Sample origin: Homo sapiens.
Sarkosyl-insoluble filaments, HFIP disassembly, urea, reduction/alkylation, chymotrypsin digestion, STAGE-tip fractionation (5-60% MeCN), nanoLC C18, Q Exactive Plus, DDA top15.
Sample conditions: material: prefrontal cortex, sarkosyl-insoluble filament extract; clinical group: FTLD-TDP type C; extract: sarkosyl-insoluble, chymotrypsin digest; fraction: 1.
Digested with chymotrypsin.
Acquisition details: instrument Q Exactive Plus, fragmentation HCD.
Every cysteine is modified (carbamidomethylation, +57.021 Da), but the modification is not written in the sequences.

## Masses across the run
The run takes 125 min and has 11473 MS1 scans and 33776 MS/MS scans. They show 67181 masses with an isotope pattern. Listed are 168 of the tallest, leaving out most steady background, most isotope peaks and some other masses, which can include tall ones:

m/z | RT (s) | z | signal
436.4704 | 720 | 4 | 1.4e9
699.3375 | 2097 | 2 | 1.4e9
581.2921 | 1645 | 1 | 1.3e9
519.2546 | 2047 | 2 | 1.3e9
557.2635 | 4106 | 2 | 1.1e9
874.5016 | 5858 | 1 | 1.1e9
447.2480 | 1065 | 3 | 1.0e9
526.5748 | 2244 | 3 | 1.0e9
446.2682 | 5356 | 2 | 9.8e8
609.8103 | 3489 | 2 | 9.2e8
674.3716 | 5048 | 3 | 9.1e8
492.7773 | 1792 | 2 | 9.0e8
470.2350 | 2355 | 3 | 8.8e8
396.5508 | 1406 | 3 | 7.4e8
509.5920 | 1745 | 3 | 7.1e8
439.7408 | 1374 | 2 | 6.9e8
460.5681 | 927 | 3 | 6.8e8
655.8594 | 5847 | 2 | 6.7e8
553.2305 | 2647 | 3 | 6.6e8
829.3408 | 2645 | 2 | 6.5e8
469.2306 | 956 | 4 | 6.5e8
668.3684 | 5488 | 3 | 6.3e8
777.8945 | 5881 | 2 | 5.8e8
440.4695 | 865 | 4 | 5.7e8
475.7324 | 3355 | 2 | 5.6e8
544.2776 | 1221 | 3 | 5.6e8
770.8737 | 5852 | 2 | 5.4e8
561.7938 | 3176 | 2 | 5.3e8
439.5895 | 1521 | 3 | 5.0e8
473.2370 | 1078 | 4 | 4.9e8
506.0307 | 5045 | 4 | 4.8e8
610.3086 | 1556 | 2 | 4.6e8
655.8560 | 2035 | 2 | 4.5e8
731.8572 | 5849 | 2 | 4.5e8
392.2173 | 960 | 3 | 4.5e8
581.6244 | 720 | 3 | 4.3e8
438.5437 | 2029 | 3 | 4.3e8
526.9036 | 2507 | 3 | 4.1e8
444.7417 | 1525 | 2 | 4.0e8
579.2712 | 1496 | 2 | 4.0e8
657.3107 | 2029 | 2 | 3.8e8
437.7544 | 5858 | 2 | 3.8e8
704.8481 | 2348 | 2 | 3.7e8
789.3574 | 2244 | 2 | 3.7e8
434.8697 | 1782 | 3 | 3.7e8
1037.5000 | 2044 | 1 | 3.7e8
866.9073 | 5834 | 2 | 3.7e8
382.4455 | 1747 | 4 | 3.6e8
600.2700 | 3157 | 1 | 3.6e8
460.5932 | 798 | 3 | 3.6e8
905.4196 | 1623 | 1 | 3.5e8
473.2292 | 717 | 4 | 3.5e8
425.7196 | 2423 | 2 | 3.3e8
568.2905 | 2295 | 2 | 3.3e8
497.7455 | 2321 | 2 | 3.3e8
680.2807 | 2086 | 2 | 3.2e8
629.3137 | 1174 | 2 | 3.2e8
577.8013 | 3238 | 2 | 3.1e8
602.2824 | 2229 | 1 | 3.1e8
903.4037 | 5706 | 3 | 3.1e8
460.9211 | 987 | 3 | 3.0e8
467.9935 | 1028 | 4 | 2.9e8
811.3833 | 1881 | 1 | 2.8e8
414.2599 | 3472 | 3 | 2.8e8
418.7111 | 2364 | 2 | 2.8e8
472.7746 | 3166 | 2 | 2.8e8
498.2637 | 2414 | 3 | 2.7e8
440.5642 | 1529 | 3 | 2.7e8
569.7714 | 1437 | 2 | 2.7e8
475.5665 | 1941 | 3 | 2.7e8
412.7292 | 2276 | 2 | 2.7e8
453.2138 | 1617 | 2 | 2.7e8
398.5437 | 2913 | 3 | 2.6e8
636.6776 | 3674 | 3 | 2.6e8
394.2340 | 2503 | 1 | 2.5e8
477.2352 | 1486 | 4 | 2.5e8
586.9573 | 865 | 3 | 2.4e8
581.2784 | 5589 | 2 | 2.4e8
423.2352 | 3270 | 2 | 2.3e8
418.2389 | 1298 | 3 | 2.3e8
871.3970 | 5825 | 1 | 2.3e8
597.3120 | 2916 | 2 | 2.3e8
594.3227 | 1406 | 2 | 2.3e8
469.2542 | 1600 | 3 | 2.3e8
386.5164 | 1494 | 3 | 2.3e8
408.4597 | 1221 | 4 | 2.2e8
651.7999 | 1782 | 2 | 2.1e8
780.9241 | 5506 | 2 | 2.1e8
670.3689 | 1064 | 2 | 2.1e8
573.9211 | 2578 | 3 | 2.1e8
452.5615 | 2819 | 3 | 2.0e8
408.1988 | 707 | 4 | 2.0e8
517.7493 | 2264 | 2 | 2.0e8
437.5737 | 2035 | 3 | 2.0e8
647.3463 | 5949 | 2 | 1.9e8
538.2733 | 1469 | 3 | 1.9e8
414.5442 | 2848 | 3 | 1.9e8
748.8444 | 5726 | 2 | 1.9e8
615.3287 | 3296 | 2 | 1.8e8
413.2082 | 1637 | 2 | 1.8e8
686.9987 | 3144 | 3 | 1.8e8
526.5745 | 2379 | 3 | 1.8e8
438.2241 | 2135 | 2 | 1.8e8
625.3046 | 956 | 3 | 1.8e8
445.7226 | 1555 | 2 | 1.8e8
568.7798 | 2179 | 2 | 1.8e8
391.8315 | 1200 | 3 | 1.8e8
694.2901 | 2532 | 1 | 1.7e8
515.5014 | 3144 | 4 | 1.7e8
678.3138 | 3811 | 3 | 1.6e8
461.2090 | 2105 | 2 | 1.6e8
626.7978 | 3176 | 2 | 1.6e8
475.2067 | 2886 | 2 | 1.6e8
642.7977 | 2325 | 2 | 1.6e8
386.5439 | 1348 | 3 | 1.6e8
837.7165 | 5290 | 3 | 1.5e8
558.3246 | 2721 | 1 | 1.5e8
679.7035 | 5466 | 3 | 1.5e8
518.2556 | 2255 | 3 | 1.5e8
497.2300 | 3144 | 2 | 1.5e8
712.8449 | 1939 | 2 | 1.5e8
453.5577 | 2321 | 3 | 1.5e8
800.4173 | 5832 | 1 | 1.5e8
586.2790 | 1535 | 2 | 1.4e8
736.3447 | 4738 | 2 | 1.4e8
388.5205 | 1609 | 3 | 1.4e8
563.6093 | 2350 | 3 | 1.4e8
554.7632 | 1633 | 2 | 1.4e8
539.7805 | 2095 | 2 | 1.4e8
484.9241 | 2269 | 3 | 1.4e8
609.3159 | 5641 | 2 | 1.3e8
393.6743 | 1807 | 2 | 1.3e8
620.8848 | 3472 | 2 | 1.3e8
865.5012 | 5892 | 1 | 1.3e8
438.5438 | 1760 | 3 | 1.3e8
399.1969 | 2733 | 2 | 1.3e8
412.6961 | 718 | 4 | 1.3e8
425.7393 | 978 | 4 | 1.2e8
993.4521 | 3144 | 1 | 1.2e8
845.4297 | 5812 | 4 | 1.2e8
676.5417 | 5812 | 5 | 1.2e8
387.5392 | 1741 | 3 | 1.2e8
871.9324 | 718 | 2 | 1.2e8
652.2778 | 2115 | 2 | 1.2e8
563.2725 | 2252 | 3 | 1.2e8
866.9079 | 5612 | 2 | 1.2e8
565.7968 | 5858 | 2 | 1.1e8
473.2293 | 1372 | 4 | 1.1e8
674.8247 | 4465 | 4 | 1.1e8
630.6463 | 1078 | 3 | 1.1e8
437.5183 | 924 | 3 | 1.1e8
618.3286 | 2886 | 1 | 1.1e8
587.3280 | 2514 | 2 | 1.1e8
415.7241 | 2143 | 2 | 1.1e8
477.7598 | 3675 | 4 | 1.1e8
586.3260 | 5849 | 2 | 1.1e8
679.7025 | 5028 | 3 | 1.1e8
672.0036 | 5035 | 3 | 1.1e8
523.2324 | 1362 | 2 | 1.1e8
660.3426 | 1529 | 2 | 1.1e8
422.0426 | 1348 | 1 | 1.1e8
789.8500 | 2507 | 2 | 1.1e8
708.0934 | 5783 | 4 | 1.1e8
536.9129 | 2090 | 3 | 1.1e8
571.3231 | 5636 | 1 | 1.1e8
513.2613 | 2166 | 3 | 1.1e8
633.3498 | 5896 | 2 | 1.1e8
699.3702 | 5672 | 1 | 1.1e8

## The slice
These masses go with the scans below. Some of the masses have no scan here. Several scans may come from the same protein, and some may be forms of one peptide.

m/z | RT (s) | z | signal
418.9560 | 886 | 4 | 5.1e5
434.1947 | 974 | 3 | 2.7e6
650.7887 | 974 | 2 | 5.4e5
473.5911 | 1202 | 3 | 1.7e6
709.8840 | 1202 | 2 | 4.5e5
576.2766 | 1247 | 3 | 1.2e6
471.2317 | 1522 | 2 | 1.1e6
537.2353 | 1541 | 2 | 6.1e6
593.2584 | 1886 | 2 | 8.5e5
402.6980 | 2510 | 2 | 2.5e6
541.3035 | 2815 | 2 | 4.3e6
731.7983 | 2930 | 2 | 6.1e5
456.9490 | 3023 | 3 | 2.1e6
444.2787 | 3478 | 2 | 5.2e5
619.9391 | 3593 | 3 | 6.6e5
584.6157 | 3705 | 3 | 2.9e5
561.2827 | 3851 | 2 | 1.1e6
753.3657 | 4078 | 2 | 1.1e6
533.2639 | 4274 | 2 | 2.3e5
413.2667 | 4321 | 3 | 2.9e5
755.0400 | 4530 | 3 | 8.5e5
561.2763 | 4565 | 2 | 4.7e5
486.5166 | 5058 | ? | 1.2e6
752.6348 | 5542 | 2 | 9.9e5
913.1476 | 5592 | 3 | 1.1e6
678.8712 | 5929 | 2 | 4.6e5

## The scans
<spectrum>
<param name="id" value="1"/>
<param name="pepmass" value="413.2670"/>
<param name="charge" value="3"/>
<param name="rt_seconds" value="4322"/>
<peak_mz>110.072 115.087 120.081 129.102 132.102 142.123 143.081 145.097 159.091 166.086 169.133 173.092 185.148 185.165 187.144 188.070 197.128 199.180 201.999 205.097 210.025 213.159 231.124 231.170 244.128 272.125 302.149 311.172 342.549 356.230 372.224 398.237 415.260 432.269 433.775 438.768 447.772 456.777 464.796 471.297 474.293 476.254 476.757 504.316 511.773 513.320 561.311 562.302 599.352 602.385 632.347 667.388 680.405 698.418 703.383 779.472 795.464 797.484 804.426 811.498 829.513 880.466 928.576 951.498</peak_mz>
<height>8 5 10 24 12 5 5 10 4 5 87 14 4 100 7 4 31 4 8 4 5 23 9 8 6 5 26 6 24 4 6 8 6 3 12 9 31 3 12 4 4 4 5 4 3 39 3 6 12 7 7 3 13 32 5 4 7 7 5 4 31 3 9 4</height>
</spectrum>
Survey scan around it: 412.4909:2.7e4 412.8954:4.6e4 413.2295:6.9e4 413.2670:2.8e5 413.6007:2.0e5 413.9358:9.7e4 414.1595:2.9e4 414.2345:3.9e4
Likeliest peptide: VLPVGGIKDKVL (prob. 0.99)
Source protein: Lon protease homolog 2, peroxisomal (LONP2, Q86WA8)
Interpreted peaks:
185.17  a2
513.32  y10++
829.51  y8
342.55  y10+++
213.16  b2
132.10  y1
464.80  y9++
928.58  y9
231.17  y2
602.39  y5
372.22  KDK internal
311.17  PVGG internal
415.26  y8++
504.32  b10++
811.50  y8-H2O
356.23  GGIK internal
474.29  y4

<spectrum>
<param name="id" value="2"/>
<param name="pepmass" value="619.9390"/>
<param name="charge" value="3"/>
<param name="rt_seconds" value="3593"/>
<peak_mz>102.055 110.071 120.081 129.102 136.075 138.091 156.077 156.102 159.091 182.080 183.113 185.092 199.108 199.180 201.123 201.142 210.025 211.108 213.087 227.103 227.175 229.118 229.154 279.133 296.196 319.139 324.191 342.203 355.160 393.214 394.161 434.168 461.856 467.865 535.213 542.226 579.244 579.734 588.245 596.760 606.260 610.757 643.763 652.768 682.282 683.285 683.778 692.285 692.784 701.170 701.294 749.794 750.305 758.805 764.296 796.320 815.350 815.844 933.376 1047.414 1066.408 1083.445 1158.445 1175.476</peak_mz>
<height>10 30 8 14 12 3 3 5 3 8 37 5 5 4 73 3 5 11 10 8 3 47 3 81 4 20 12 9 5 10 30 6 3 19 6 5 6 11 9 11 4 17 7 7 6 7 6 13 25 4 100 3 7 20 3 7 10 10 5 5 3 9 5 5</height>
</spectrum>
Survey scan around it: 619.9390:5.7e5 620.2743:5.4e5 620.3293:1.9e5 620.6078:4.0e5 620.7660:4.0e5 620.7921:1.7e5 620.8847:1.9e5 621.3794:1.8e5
Likeliest peptide: EVLDPEQNHNFTDHY (prob. 0.99)
Source protein: Lon protease homolog 2, peroxisomal (LONP2, Q86WA8)
Interpreted peaks:
701.29  y11++
201.12  a2
229.12  b2
110.07  imm. H
692.78  y11-NH3++
758.81  y12++
319.14  y2
692.29  y11-H2O++
136.08  imm. Y
324.19  b3-H2O
579.73  y9-NH3++
211.11  b2-H2O
815.84  y13++ 13C
213.09  DP internal
815.35  y13++
102.06  a1
588.25  y9++
342.20  b3
227.10  PE internal
182.08  y1
120.08  imm. F
652.77  y10++
643.76  y10-H2O++
796.32  y6
434.17  y3
682.28  y5
579.24  y9-H2O++
535.21  y4
199.11  PE-CO internal
933.38  y7
355.16  PEQ internal
185.09  DP-CO internal
1047.41  y8
1158.45  y9-NH3
1175.48  y9
606.26  PEQNH internal
749.79  y12-H2O++

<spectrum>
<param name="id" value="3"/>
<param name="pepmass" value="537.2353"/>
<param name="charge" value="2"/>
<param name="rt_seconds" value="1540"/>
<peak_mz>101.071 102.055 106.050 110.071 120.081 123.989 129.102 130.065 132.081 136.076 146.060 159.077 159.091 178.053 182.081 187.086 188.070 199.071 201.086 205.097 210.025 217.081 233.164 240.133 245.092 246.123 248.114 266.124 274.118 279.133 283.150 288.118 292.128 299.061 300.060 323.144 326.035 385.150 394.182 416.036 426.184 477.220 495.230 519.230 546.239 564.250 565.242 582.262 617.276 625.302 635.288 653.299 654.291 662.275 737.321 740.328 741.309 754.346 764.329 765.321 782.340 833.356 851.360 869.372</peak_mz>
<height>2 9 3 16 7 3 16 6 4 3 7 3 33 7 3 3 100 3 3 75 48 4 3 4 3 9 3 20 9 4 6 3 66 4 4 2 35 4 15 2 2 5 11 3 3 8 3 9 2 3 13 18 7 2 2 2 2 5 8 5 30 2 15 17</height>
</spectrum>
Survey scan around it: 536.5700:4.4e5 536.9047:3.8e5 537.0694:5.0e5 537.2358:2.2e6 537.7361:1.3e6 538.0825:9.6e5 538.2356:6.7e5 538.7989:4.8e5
Likeliest peptide: AGHQTSAESW (prob. 0.99)
Source protein: Large ribosomal subunit protein uL4 (RPL4, P36578)
Interpreted peaks:
205.10  y1
292.13  y2
159.09  imm. W
782.34  b8
266.12  b3
653.30  b7
869.37  b9
110.07  imm. H
394.18  b4
851.36  b9-H2O
635.29  b7-H2O
495.23  b5
102.06  imm. E
582.26  b6
274.12  y2-H2O
764.33  b8-H2O
564.25  b6-H2O
765.32  b8-NH3
477.22  b5-H2O
754.35  a8
217.08  ES internal
199.07  ES-H2O internal
187.09  y1-H2O
201.09  AE internal
625.30  a7
288.12  SAE internal
159.08  SA internal
101.07  a2
426.18  b9-H2O++
323.14  GHQ internal
662.28  y6-H2O

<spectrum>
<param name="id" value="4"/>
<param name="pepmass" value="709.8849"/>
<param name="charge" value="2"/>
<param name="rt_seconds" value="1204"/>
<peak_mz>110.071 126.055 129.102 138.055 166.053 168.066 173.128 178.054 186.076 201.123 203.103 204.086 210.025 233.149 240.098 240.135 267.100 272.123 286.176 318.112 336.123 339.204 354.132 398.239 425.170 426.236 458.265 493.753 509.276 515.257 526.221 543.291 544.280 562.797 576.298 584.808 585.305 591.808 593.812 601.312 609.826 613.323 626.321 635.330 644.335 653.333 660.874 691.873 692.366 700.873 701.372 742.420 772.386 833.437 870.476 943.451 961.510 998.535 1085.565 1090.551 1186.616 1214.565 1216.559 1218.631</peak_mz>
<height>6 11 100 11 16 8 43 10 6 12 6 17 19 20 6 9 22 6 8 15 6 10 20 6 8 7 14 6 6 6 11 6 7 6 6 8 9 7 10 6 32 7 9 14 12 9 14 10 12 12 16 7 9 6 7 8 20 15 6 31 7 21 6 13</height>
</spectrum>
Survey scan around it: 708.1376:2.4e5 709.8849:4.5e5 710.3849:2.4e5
Likeliest peptide: SLKEQRQQSTTL (prob. 0.99)
Source protein: Signal transducing adapter molecule 1 (STAM, Q92783)
Interpreted peaks:
173.13  a2
609.83  y10++
1090.55  y9
233.15  y2
961.51  y8
701.37  precursor-NH3++
998.54  b8
635.33  b11-H2O++
458.27  b4
1218.63  y10
644.34  b11++
201.12  b2
700.87  precursor-H2O++
593.81  b10++
585.31  b10-NH3++
584.81  b10-H2O++
1186.62  b10
870.48  b7
742.42  b6
543.29  b9++
833.44  y7
1085.57  b9
601.31  y10-NH3++

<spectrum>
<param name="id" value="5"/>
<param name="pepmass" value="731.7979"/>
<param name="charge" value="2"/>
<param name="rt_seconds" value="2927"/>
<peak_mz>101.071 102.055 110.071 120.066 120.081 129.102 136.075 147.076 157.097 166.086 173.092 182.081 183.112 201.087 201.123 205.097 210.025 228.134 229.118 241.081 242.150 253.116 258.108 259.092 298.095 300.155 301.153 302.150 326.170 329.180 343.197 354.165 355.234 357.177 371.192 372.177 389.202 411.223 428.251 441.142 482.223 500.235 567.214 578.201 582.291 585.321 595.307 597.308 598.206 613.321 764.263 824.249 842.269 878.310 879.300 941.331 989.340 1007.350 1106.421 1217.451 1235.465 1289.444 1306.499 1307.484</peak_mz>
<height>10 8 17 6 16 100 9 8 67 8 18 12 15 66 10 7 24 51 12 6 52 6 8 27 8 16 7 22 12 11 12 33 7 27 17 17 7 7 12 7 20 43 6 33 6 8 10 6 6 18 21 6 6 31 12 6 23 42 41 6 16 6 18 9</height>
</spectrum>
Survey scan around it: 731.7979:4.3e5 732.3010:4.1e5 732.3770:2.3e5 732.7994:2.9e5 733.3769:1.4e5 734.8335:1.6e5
Likeliest peptide: GVAEVENGEHCDF (prob. 0.99)
Source protein: Septin-7 (SEPTIN7, Q16181)
Interpreted peaks:
129.10  a2
157.10  b2
201.09  AE internal
228.13  b3
1007.35  y8
1106.42  y9
578.20  y4
878.31  y7
357.18  b4
989.34  y8-H2O
764.26  y6
1306.50  y11
173.09  AE-CO internal
110.07  imm. H
120.08  imm. F
1235.47  y10
300.16  VAE internal
229.12  EV internal
329.18  a4
201.12  EV-CO internal
166.09  y1
102.06  imm. E
298.10  HC internal
441.14  y3
1217.45  y10-H2O

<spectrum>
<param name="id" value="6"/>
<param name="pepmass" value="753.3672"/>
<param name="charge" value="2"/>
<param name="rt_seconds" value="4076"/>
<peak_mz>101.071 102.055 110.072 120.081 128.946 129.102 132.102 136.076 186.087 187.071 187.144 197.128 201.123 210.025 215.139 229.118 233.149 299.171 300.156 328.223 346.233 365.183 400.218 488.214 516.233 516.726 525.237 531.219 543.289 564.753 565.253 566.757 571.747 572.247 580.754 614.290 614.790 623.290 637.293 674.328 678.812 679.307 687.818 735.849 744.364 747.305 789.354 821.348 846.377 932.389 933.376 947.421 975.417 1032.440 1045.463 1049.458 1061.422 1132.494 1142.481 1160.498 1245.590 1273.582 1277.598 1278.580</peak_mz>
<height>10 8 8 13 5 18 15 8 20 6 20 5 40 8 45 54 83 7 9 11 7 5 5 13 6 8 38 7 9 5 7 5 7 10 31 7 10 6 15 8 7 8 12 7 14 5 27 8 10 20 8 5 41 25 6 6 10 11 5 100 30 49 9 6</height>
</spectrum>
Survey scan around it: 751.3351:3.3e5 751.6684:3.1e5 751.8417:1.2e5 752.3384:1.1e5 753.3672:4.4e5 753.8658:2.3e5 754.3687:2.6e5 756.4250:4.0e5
Likeliest peptide: VEASRMDGEGQLTL (prob. 0.99)
Source protein: Lon protease homolog 2, peroxisomal (LONP2, Q86WA8)
Interpreted peaks:
1160.50  b11
233.15  y2
229.12  b2
1273.58  b12
215.14  y2-H2O
975.42  b9
201.12  a2
580.75  b11++
1245.59  a12
789.35  b7
1032.44  b10
186.09  GQ internal
637.29  b12++
132.10  y1
744.36  precursor-H2O++
488.21  b9++
687.82  b13++
328.22  y3-H2O
846.38  b8
101.07  imm. Q
572.25  b11-H2O++ 13C
543.29  b5
300.16  b3
679.31  b13-NH3++
674.33  b6
102.06  imm. E
516.73  b10++
346.23  y3
299.17  GQL internal
571.75  b11-H2O++
678.81  b13-H2O++
187.07  GE internal
947.42  a9
400.22  GQLT internal
1142.48  b11-H2O

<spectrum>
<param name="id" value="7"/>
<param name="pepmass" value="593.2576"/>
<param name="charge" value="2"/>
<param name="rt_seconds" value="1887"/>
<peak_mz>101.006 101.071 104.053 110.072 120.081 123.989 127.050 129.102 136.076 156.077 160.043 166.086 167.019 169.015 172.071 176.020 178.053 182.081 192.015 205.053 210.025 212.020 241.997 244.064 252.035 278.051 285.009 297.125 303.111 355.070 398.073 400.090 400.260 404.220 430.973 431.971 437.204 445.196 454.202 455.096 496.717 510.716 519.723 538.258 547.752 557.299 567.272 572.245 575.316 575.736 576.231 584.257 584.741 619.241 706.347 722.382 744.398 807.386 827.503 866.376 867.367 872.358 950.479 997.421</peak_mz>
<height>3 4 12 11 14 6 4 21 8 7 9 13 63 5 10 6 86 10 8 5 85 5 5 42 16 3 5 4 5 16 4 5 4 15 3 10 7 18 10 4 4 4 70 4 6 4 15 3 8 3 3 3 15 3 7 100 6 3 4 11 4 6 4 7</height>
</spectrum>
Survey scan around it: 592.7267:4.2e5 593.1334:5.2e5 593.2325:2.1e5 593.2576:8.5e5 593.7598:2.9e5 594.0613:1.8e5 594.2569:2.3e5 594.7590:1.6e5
Likeliest peptide: GNMCRGGRMF (prob. 0.99)
Source protein: Large ribosomal subunit protein uL4 (RPL4, P36578)
Interpreted peaks:
445.20  b8++
567.27  y5
584.74  precursor-NH3++
120.08  imm. F
166.09  y1
104.05  imm. M
866.38  y7-NH3
172.07  b2
706.35  y6-NH3
997.42  y8-NH3
872.36  b8-NH3
303.11  b3
510.72  b9++
297.13  y2
619.24  b5

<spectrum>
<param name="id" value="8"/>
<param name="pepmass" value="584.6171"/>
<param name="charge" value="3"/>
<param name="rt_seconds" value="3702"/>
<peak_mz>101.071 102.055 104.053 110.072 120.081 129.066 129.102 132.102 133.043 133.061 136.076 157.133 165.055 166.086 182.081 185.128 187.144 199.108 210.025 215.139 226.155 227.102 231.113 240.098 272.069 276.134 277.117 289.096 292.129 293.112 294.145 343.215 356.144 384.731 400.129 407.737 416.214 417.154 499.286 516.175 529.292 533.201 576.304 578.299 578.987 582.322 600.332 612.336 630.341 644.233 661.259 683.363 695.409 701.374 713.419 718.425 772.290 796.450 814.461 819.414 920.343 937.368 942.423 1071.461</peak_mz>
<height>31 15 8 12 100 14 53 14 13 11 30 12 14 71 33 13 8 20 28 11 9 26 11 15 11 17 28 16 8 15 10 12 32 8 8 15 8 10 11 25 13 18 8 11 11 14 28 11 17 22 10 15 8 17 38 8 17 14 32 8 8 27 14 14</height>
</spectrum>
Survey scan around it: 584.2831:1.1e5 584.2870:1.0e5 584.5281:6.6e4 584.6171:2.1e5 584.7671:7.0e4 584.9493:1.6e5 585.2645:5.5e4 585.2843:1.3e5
Likeliest peptide: IAKADTLTPEECQQF at M+1 (prob. 0.99)
Source protein: Septin-7 (SEPTIN7, Q16181)
Interpreted peaks:
120.08  imm. F
166.09  y1
713.42  b7
356.14  PEE internal
814.46  b8
101.07  imm. Q
600.33  b6
277.12  y2-NH3
937.37  y7
516.18  PEEC internal
644.23  PEECQ internal
276.13  y2-H2O
772.29  PEECQQ internal
407.74  b8++
102.06  imm. E
796.45  b8-H2O
582.32  b6-H2O
133.04  imm. C(cam)
185.13  b2
157.13  a2
499.29  b5
294.15  y2
417.15  CQQ internal
695.41  b7-H2O
576.30  b11-H2O++
416.21  KADT internal
920.34  y7-NH3

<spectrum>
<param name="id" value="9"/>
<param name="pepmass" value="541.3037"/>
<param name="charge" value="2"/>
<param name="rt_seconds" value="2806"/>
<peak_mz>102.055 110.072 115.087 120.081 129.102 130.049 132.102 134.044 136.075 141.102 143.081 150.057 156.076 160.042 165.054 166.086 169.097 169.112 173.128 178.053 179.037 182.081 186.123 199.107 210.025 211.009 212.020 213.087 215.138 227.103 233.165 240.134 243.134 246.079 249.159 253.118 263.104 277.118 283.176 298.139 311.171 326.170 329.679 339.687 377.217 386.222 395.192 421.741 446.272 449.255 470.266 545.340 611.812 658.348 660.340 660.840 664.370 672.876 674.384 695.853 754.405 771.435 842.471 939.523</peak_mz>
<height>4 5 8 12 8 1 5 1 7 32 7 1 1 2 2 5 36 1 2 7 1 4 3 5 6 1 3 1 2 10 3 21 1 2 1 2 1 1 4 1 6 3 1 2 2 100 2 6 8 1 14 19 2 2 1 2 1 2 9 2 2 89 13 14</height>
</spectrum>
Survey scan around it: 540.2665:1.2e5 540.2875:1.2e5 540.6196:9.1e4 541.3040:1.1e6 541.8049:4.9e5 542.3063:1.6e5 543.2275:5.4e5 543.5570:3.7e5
Likeliest peptide: AAPAPEVGRTL (prob. 0.99)
Source protein: Isoform 6 of Pleckstrin homology domain-containing family B member 2 (PLEKHB2, Q96CS7-6)
Interpreted peaks:
386.22  y7++
771.44  y7
169.10  AP internal
141.10  AP-CO internal
240.13  b3
545.34  y5
470.27  y9++
939.52  y9
842.47  y8
227.10  PE internal
674.38  y6
115.09  a2
446.27  y4
143.08  b2
421.74  y8++
311.17  b4
199.11  PE-CO internal
132.10  y1
102.06  imm. E
283.18  a4
326.17  PEV internal
215.14  y2-H2O
377.22  y7-H2O++
754.41  y7-NH3
395.19  PAPE internal
298.14  APE internal

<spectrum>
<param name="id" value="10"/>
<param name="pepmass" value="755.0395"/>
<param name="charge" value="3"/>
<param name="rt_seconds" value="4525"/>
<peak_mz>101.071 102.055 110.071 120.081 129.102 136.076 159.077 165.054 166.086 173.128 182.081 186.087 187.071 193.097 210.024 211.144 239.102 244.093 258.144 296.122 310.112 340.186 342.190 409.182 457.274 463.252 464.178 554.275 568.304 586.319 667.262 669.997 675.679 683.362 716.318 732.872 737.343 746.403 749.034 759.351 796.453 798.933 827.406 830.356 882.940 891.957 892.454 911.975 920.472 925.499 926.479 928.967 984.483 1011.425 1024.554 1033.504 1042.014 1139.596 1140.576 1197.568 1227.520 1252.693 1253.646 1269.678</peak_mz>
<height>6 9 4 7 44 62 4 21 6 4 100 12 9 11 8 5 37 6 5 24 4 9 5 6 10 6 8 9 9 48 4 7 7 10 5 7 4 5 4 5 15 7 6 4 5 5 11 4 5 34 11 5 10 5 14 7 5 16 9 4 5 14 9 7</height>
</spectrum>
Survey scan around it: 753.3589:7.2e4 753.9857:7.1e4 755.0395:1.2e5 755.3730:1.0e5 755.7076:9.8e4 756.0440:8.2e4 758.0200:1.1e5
Likeliest peptide: KSLGAEPLEVDLKESGEGQGGY (prob. 0.99)
Source protein: NAD(P) transhydrogenase, mitochondrial (NNT, Q13423)
Interpreted peaks:
182.08  y1
136.08  imm. Y
586.32  b6
239.10  y2
925.50  b9
296.12  y3
1139.60  b11
796.45  b8
1252.69  b12
1024.55  b10
186.09  GQ internal
984.48  b19++
457.27  b5
683.36  b7
102.06  imm. E
568.30  b6-H2O
187.07  GE internal
340.19  EPL internal
464.18  y5-NH3
798.93  b15++
101.07  imm. Q
244.09  GEG internal
463.25  b9++
746.40  b14-H2O++
258.14  KE internal
211.14  PL internal
342.19  b7++
920.47  b18++
882.94  b17-H2O++
1011.43  y10
891.96  b17++
667.26  y7
911.98  b18-NH3++
159.08  GE-CO internal
749.03  precursor-H2O+++

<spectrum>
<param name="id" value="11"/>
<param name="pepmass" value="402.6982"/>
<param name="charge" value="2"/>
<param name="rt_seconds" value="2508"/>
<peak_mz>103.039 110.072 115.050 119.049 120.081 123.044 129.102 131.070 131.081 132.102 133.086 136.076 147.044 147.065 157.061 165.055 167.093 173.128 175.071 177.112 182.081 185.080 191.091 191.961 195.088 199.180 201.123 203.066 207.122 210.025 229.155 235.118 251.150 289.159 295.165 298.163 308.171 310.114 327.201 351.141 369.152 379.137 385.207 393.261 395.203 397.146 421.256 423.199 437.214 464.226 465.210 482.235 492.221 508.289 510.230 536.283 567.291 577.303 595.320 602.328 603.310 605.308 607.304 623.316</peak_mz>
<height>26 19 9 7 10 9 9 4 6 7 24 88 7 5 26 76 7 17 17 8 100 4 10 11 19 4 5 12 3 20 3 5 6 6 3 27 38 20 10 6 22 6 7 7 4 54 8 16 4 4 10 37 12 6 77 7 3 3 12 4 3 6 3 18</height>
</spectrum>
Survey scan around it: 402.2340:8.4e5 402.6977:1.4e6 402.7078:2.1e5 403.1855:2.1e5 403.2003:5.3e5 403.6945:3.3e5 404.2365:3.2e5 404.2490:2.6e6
Likeliest peptide: SDGHLIY (prob. 0.70); SDLHGIY (prob. 0.10)
Source protein: Isoform 6 of Pleckstrin homology domain-containing family B member 2 (PLEKHB2, Q96CS7-6) (or a close relative), if the peptide is right
Interpreted peaks under the best match:
182.08  y1
136.08  imm. Y
510.23  b5
397.15  b4
308.17  GHL internal
482.24  a5
369.15  a4
310.11  DGH internal
195.09  GH internal
110.07  imm. H
623.32  b6
175.07  a2
423.20  DGHL internal
203.07  b2
595.32  a6
492.22  b5-H2O
421.26  GHLI internal
167.09  GH-CO internal
379.14  b4-H2O
605.31  b6-H2O
251.15  HL internal
602.33  y5
295.17  y2

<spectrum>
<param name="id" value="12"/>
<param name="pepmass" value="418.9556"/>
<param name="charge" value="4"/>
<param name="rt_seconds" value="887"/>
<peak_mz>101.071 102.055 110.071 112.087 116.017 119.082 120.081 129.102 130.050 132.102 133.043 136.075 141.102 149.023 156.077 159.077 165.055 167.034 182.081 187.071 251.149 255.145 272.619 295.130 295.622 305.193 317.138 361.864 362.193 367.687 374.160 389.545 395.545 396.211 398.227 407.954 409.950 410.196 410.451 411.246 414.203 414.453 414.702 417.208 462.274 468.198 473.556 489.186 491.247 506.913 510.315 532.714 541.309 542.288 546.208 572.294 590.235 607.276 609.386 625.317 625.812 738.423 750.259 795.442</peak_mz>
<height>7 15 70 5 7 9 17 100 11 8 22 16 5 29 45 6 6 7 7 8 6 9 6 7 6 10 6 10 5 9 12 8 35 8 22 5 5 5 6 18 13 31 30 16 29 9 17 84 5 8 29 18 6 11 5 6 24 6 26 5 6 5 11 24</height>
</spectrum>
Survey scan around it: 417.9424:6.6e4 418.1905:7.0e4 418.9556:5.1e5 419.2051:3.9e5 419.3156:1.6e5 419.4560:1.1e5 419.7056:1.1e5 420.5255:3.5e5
Likeliest peptide: RCGDTCKGEVVRVH (prob. 0.99)
Source protein: Actin-binding LIM protein 3 (ABLIM3, O94929)
Interpreted peaks:
489.19  b4
110.07  imm. H
156.08  y1
395.55  y10+++
414.45  precursor-H2O++++
414.70  precursor-NH3++++
510.32  y4
462.27  y8++
609.39  y5
795.44  y7
590.24  b5
398.23  y7++
133.04  imm. C(cam)
532.71  b9++
411.25  y3
473.56  b12+++
102.06  imm. E
374.16  b3
542.29  y9++
750.26  b6
361.86  y9+++
305.19  y5++
468.20  b8++
255.15  y2
187.07  GE internal
159.08  GE-CO internal
317.14  b2
295.62  b5++
738.42  y6
112.09  imm. R-NH3

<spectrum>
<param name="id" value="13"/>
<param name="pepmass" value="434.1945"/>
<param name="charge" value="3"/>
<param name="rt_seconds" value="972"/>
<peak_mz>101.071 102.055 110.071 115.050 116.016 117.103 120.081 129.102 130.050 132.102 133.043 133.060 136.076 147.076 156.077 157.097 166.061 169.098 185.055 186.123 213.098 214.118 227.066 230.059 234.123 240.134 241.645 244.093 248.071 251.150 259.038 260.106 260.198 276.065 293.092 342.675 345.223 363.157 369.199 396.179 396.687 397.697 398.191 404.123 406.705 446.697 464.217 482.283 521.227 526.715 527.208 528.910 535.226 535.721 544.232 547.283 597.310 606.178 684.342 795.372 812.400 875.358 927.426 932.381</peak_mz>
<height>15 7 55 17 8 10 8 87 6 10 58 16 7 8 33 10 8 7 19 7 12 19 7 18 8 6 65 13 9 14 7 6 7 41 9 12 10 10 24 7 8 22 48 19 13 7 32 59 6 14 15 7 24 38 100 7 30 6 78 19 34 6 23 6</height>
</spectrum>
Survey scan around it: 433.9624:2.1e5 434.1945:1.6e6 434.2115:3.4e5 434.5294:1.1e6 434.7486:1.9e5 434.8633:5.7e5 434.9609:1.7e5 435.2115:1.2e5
Likeliest peptide: GGVCDQSDIRGH (prob. 0.99)
Source protein: Lon protease homolog 2, peroxisomal (LONP2, Q86WA8)
Interpreted peaks:
544.23  y9++
129.10  GV-CO internal
684.34  y6
241.65  y4++
482.28  y4
133.04  imm. C(cam)
110.07  imm. H
398.19  y7-NH3++
276.07  CD internal
535.72  y9-NH3++
812.40  y7
156.08  y1
464.22  y8++
597.31  y5
369.20  y3
535.23  y9-H2O++
927.43  y8
397.70  y7-H2O++
404.12  CDQ internal
214.12  b3
795.37  y7-NH3
115.05  b2
101.07  imm. Q
244.09  DQ internal
406.71  y7++
213.10  y2
342.68  y6++
363.16  y9+++
157.10  GV internal
248.07  CD-CO internal
396.18  y10+++
186.12  a3
260.11  VC internal
932.38  b9

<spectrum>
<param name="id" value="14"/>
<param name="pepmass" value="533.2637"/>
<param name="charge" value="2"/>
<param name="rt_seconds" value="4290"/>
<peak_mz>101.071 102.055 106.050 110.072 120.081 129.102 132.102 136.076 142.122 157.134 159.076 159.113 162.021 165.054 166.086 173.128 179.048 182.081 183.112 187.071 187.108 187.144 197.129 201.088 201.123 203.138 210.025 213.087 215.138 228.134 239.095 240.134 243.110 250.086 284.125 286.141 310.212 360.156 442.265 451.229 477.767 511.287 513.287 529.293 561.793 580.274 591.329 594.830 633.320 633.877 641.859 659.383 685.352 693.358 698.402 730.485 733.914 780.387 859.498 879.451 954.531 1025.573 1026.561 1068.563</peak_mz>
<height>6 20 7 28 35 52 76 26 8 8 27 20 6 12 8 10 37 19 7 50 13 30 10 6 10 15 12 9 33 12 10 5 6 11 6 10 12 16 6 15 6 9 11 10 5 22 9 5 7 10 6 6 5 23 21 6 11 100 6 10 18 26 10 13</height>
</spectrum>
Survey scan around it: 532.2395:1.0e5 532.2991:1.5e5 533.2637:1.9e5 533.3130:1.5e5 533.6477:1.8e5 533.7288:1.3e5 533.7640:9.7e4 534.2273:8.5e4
Likeliest peptide: DAVSLEERF (prob. 0.98)
Source protein: Lon protease homolog 2, peroxisomal (LONP2, Q86WA8)
Interpreted peaks:
780.39  y6
187.07  b2
120.08  imm. F
159.08  a2
693.36  y5
580.27  y4
102.06  imm. E
451.23  y3
286.14  b3
879.45  y7
166.09  y1

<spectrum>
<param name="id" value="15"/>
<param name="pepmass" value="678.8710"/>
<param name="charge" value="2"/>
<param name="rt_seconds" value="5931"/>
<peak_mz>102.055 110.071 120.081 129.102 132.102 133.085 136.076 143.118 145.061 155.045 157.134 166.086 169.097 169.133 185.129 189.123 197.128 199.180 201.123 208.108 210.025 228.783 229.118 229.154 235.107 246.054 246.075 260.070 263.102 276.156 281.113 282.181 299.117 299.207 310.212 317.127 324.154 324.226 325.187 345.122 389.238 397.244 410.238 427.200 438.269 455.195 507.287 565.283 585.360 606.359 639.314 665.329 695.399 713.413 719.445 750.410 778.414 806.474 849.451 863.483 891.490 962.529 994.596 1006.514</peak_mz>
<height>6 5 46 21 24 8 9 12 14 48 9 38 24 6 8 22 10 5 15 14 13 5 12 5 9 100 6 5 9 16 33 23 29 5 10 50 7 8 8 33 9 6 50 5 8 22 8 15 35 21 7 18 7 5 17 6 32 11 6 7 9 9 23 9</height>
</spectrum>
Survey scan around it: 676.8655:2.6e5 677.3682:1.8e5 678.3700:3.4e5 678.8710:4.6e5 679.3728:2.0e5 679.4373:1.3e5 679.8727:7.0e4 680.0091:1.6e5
Likeliest peptide: ALPPEMPILIDF at M+1 (prob. 0.99)
Source protein: Lon protease homolog 2, peroxisomal (LONP2, Q86WA8)
Interpreted peaks:
120.08  imm. F
166.09  y1
281.11  y2
282.18  b3
157.13  a2
263.10  y2-H2O
962.53  b9
185.13  b2
507.29  y4
639.31  b6
849.45  b8
102.06  imm. E

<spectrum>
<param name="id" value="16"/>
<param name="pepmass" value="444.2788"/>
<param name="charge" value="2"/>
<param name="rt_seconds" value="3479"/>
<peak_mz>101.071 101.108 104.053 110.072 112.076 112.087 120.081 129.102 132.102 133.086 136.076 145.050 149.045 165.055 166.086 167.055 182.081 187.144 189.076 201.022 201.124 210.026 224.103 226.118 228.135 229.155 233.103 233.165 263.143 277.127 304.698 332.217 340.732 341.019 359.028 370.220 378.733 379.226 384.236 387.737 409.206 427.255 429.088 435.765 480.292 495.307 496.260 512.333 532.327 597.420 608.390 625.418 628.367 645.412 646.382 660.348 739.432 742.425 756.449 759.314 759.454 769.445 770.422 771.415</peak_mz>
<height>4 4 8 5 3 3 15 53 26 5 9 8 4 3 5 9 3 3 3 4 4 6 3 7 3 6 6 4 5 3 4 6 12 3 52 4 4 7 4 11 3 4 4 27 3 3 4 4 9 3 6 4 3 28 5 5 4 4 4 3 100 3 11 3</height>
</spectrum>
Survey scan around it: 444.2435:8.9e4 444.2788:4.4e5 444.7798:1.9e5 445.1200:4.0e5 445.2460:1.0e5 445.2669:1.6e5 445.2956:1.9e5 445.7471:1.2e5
Likeliest peptide: KNLRIML (prob. 0.99)
Source protein: Large ribosomal subunit protein uL4 (RPL4, P36578)
Interpreted peaks:
759.45  y6
645.41  y5
435.77  precursor-NH3++
132.10  y1
532.33  y4
104.05  imm. M
226.12  b2-NH3
608.39  b5-NH3
263.14  y2
625.42  b5
378.73  b6++
384.24  NLR internal
742.43  y6-NH3
304.70  b5-NH3++
756.45  b6
101.11  a1
739.43  b6-NH3
512.33  b4
370.22  b6-NH3++
228.14  NL internal
597.42  a5
495.31  b4-NH3
112.09  imm. R-NH3

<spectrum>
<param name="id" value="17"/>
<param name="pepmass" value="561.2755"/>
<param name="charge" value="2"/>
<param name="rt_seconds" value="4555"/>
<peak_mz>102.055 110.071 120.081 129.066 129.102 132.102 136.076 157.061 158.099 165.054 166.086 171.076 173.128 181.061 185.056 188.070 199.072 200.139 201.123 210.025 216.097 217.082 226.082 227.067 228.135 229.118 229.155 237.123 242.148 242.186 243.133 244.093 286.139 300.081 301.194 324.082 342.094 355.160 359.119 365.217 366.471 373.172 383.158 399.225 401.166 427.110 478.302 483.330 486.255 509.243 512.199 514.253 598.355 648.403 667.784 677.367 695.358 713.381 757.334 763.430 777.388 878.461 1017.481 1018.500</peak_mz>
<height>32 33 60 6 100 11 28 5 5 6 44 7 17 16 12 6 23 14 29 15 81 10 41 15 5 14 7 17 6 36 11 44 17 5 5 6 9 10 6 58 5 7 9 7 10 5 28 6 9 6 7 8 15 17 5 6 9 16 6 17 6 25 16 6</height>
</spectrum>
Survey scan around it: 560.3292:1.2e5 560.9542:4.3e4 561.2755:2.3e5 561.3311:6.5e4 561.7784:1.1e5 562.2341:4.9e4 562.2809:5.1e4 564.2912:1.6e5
Likeliest peptide: NEDN(+0.98)GIIKAF (prob. 0.99)
Source protein: Large ribosomal subunit protein uL4 (RPL4, P36578)
Interpreted peaks:
216.10  a2
120.08  imm. F
365.22  y3
166.09  y1
244.09  b2
226.08  b2-H2O
242.19  IK internal
102.06  imm. E
478.30  y4
878.46  y8
648.40  y6
237.12  y2
286.14  N(+0.98)GI internal
763.43  y7
227.07  b2-NH3
200.14  KA internal
401.17  DN(+0.98)GI internal
342.09  b3-NH3
399.23  N(+0.98)GII internal
359.12  b3
757.33  b7

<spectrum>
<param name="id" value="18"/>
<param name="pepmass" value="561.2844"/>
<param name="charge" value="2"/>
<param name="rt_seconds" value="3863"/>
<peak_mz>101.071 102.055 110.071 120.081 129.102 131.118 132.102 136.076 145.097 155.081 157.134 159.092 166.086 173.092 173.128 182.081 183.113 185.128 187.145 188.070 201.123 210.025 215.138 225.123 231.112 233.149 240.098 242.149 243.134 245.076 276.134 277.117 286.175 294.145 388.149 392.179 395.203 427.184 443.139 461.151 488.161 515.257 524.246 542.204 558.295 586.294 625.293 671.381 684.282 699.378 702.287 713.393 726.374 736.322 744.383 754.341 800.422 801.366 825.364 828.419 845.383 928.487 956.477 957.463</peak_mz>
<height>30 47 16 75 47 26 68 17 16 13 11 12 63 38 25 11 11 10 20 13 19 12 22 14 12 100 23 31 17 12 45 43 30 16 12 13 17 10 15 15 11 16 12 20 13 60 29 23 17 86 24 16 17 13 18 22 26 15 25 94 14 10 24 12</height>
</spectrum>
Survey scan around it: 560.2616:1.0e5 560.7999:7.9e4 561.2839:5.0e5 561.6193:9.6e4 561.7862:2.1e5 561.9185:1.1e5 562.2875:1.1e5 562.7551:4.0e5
Likeliest peptide: DTRAAALEQF (prob. 0.99)
Source protein: NAD(P) transhydrogenase, mitochondrial (NNT, Q13423)
Interpreted peaks:
828.42  b8
699.38  b7
120.08  imm. F
166.09  y1
586.29  b6
102.06  imm. E
276.13  y2-H2O
277.12  y2-NH3
101.07  imm. Q
800.42  a8
956.48  b9
671.38  a7
294.15  y2
515.26  b5
558.30  a6
928.49  a9

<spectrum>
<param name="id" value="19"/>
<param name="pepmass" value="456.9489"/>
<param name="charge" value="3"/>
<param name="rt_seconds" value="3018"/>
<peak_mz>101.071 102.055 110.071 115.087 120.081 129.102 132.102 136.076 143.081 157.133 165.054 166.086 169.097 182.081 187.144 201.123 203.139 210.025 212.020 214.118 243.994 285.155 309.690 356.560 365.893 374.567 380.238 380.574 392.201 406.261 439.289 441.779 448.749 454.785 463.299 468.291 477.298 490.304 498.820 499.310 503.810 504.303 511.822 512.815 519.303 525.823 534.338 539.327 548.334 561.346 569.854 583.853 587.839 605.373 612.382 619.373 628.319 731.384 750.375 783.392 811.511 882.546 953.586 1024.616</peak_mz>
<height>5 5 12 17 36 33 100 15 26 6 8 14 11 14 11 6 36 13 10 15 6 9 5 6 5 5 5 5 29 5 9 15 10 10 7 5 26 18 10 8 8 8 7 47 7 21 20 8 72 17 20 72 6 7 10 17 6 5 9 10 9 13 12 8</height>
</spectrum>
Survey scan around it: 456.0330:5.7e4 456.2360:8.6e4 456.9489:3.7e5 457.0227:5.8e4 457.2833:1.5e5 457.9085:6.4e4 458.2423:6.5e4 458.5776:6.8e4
Likeliest peptide: KLRVDKAAAAAAAL (prob. 0.99)
Source protein: Large ribosomal subunit protein uL4 (RPL4, P36578)
Interpreted peaks:
132.10  y1
548.33  b11++
583.85  b12++
512.82  b10++
203.14  y2
143.08  AA internal
477.30  b9++
619.37  b13++
115.09  AA-CO internal
214.12  AAA internal
441.78  b8++
882.55  b8
953.59  b9
612.38  b5
285.16  AAAA internal
811.51  b7
504.30  b10-NH3++
539.33  b11-H2O++
503.81  b10-H2O++
1024.62  b10
406.26  b7++
468.29  b9-H2O++

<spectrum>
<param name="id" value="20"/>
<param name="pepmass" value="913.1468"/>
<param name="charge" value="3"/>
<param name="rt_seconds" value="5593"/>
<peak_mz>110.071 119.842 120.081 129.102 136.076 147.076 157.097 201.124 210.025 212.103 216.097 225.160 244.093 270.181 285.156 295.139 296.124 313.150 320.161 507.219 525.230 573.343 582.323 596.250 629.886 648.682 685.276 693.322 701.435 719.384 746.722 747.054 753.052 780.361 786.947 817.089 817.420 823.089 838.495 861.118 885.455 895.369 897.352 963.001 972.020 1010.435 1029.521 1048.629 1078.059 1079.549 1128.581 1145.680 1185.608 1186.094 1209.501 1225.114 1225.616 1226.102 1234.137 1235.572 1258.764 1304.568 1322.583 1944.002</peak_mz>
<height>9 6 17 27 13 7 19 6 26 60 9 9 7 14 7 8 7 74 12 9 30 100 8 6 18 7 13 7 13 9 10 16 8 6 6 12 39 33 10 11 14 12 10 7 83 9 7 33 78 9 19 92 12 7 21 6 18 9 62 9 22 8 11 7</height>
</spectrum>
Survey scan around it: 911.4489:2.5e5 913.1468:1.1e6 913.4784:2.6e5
Likeliest peptide: GVIPNTPDPASDAQDLPPLHRIGTAAL at M+1 (prob. 0.99)
Source protein: Lon protease homolog 2, peroxisomal (LONP2, Q86WA8)
Interpreted peaks:
573.34  y11++
1145.68  y11
972.02  y19++
1078.06  y21++
313.15  PNT internal
1234.14  y24++
212.10  PN internal
823.09  y24+++
1048.63  y10
525.23  PNTPD internal
129.10  a2
1258.76  y12
157.10  b2
1128.58  y22++
629.89  y12++
1225.62  y24-NH3++
270.18  b3
701.44  y7
1185.61  y23++
838.50  y8
110.07  imm. H
216.10  NT internal
295.14  PNT-H2O internal
582.32  b6
244.09  QD internal
786.95  y15++
1225.11  y24-H2O++

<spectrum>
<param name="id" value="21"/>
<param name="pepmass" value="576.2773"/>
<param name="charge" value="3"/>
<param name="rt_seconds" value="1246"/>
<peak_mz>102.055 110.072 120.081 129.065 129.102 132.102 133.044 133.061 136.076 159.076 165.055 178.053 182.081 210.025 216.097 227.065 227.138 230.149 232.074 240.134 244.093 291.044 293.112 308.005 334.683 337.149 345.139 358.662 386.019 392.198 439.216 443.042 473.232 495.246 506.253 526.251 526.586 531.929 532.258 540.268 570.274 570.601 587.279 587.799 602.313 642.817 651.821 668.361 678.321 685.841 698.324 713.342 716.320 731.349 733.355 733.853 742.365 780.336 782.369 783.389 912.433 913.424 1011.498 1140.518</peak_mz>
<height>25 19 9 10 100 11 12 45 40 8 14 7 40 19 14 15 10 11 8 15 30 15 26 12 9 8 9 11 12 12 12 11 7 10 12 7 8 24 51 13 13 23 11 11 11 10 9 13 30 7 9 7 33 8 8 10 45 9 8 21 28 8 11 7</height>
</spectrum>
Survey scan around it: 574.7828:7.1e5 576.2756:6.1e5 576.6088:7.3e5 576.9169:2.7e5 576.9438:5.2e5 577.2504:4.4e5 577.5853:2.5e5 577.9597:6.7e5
Likeliest peptide: DQKSQEVEDKTKEY (prob. 0.99)
Source protein: Kinesin-1 heavy chain (KIF5B, P33176)
Interpreted peaks:
742.37  y12++
136.08  imm. Y
182.08  y1
716.32  b6
244.09  b2
678.32  y11++
912.43  y7
293.11  y2-H2O
102.06  imm. E
570.60  precursor-NH3+++
783.39  y6
227.07  b2-NH3
216.10  a2
668.36  y5
570.27  precursor-H2O+++
540.27  y4
392.20  y6++
439.22  y3
506.25  y8++
358.66  b6++
1011.50  y8
230.15  KT internal
587.28  b5
495.25  y12+++
733.85  y12-NH3++
345.14  SQE internal
334.68  y5++
733.36  y12-H2O++
473.23  KSQE internal

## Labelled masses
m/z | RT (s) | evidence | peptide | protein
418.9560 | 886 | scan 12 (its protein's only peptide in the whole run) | RCGDTCKGEVVRVH | ABLIM3 (rests on one peptide)
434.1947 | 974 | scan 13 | GGVCDQSDIRGH | LONP2
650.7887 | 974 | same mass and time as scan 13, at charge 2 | GGVCDQSDIRGH | LONP2
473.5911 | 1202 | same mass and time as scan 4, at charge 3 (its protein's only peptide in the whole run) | SLKEQRQQSTTL | STAM (rests on one peptide)
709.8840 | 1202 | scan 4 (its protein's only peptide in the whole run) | SLKEQRQQSTTL | STAM (rests on one peptide)
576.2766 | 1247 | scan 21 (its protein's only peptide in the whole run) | DQKSQEVEDKTKEY | KIF5B (rests on one peptide)
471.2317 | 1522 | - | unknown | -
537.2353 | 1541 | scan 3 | AGHQTSAESW | RPL4
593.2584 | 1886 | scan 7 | GNMCRGGRMF | RPL4
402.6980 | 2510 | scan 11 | SDGHLIY (uncertain) | PLEKHB2 (or a close relative), if the peptide is right
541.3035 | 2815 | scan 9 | AAPAPEVGRTL | PLEKHB2
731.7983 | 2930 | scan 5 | GVAEVENGEHCDF | SEPTIN7
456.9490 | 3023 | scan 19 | KLRVDKAAAAAAAL | RPL4
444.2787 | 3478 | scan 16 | KNLRIML | RPL4
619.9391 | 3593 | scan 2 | EVLDPEQNHNFTDHY | LONP2
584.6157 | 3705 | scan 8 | IAKADTLTPEECQQF at M+1 | SEPTIN7
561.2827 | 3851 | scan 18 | DTRAAALEQF | NNT
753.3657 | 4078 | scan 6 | VEASRMDGEGQLTL | LONP2
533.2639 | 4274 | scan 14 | DAVSLEERF | LONP2
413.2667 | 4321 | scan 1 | VLPVGGIKDKVL | LONP2
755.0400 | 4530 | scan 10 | KSLGAEPLEVDLKESGEGQGGY | NNT
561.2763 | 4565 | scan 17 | NEDN(+0.98)GIIKAF | RPL4
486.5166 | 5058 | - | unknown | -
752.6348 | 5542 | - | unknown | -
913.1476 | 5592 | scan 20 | GVIPNTPDPASDAQDLPPLHRIGTAAL at M+1 | LONP2
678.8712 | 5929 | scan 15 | ALPPEMPILIDF at M+1 | LONP2

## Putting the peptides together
- Scans 1, 2, 6, 13, 14, 15 and 20: 7 peptides of Lon protease homolog 2, peroxisomal (LONP2, Q86WA8). These scans cover residues 58-84, 203-211, 402-413, 461-475, 620-631, 672-685 and 777-788 of its 852 residues.
- Scans 3, 7, 16, 17 and 19: 5 peptides of Large ribosomal subunit protein uL4 (RPL4, P36578). These scans cover residues 58-67, 93-102, 212-221, 320-326 and 348-361 of its 427 residues.
- Scans 5 and 8: 2 peptides of Septin-7 (SEPTIN7, Q16181). These scans cover residues 193-207 and 270-282 of its 437 residues.
- Scans 10 and 18: 2 peptides of NAD(P) transhydrogenase, mitochondrial (NNT, Q13423). These scans cover residues 257-288 of its 1086 residues.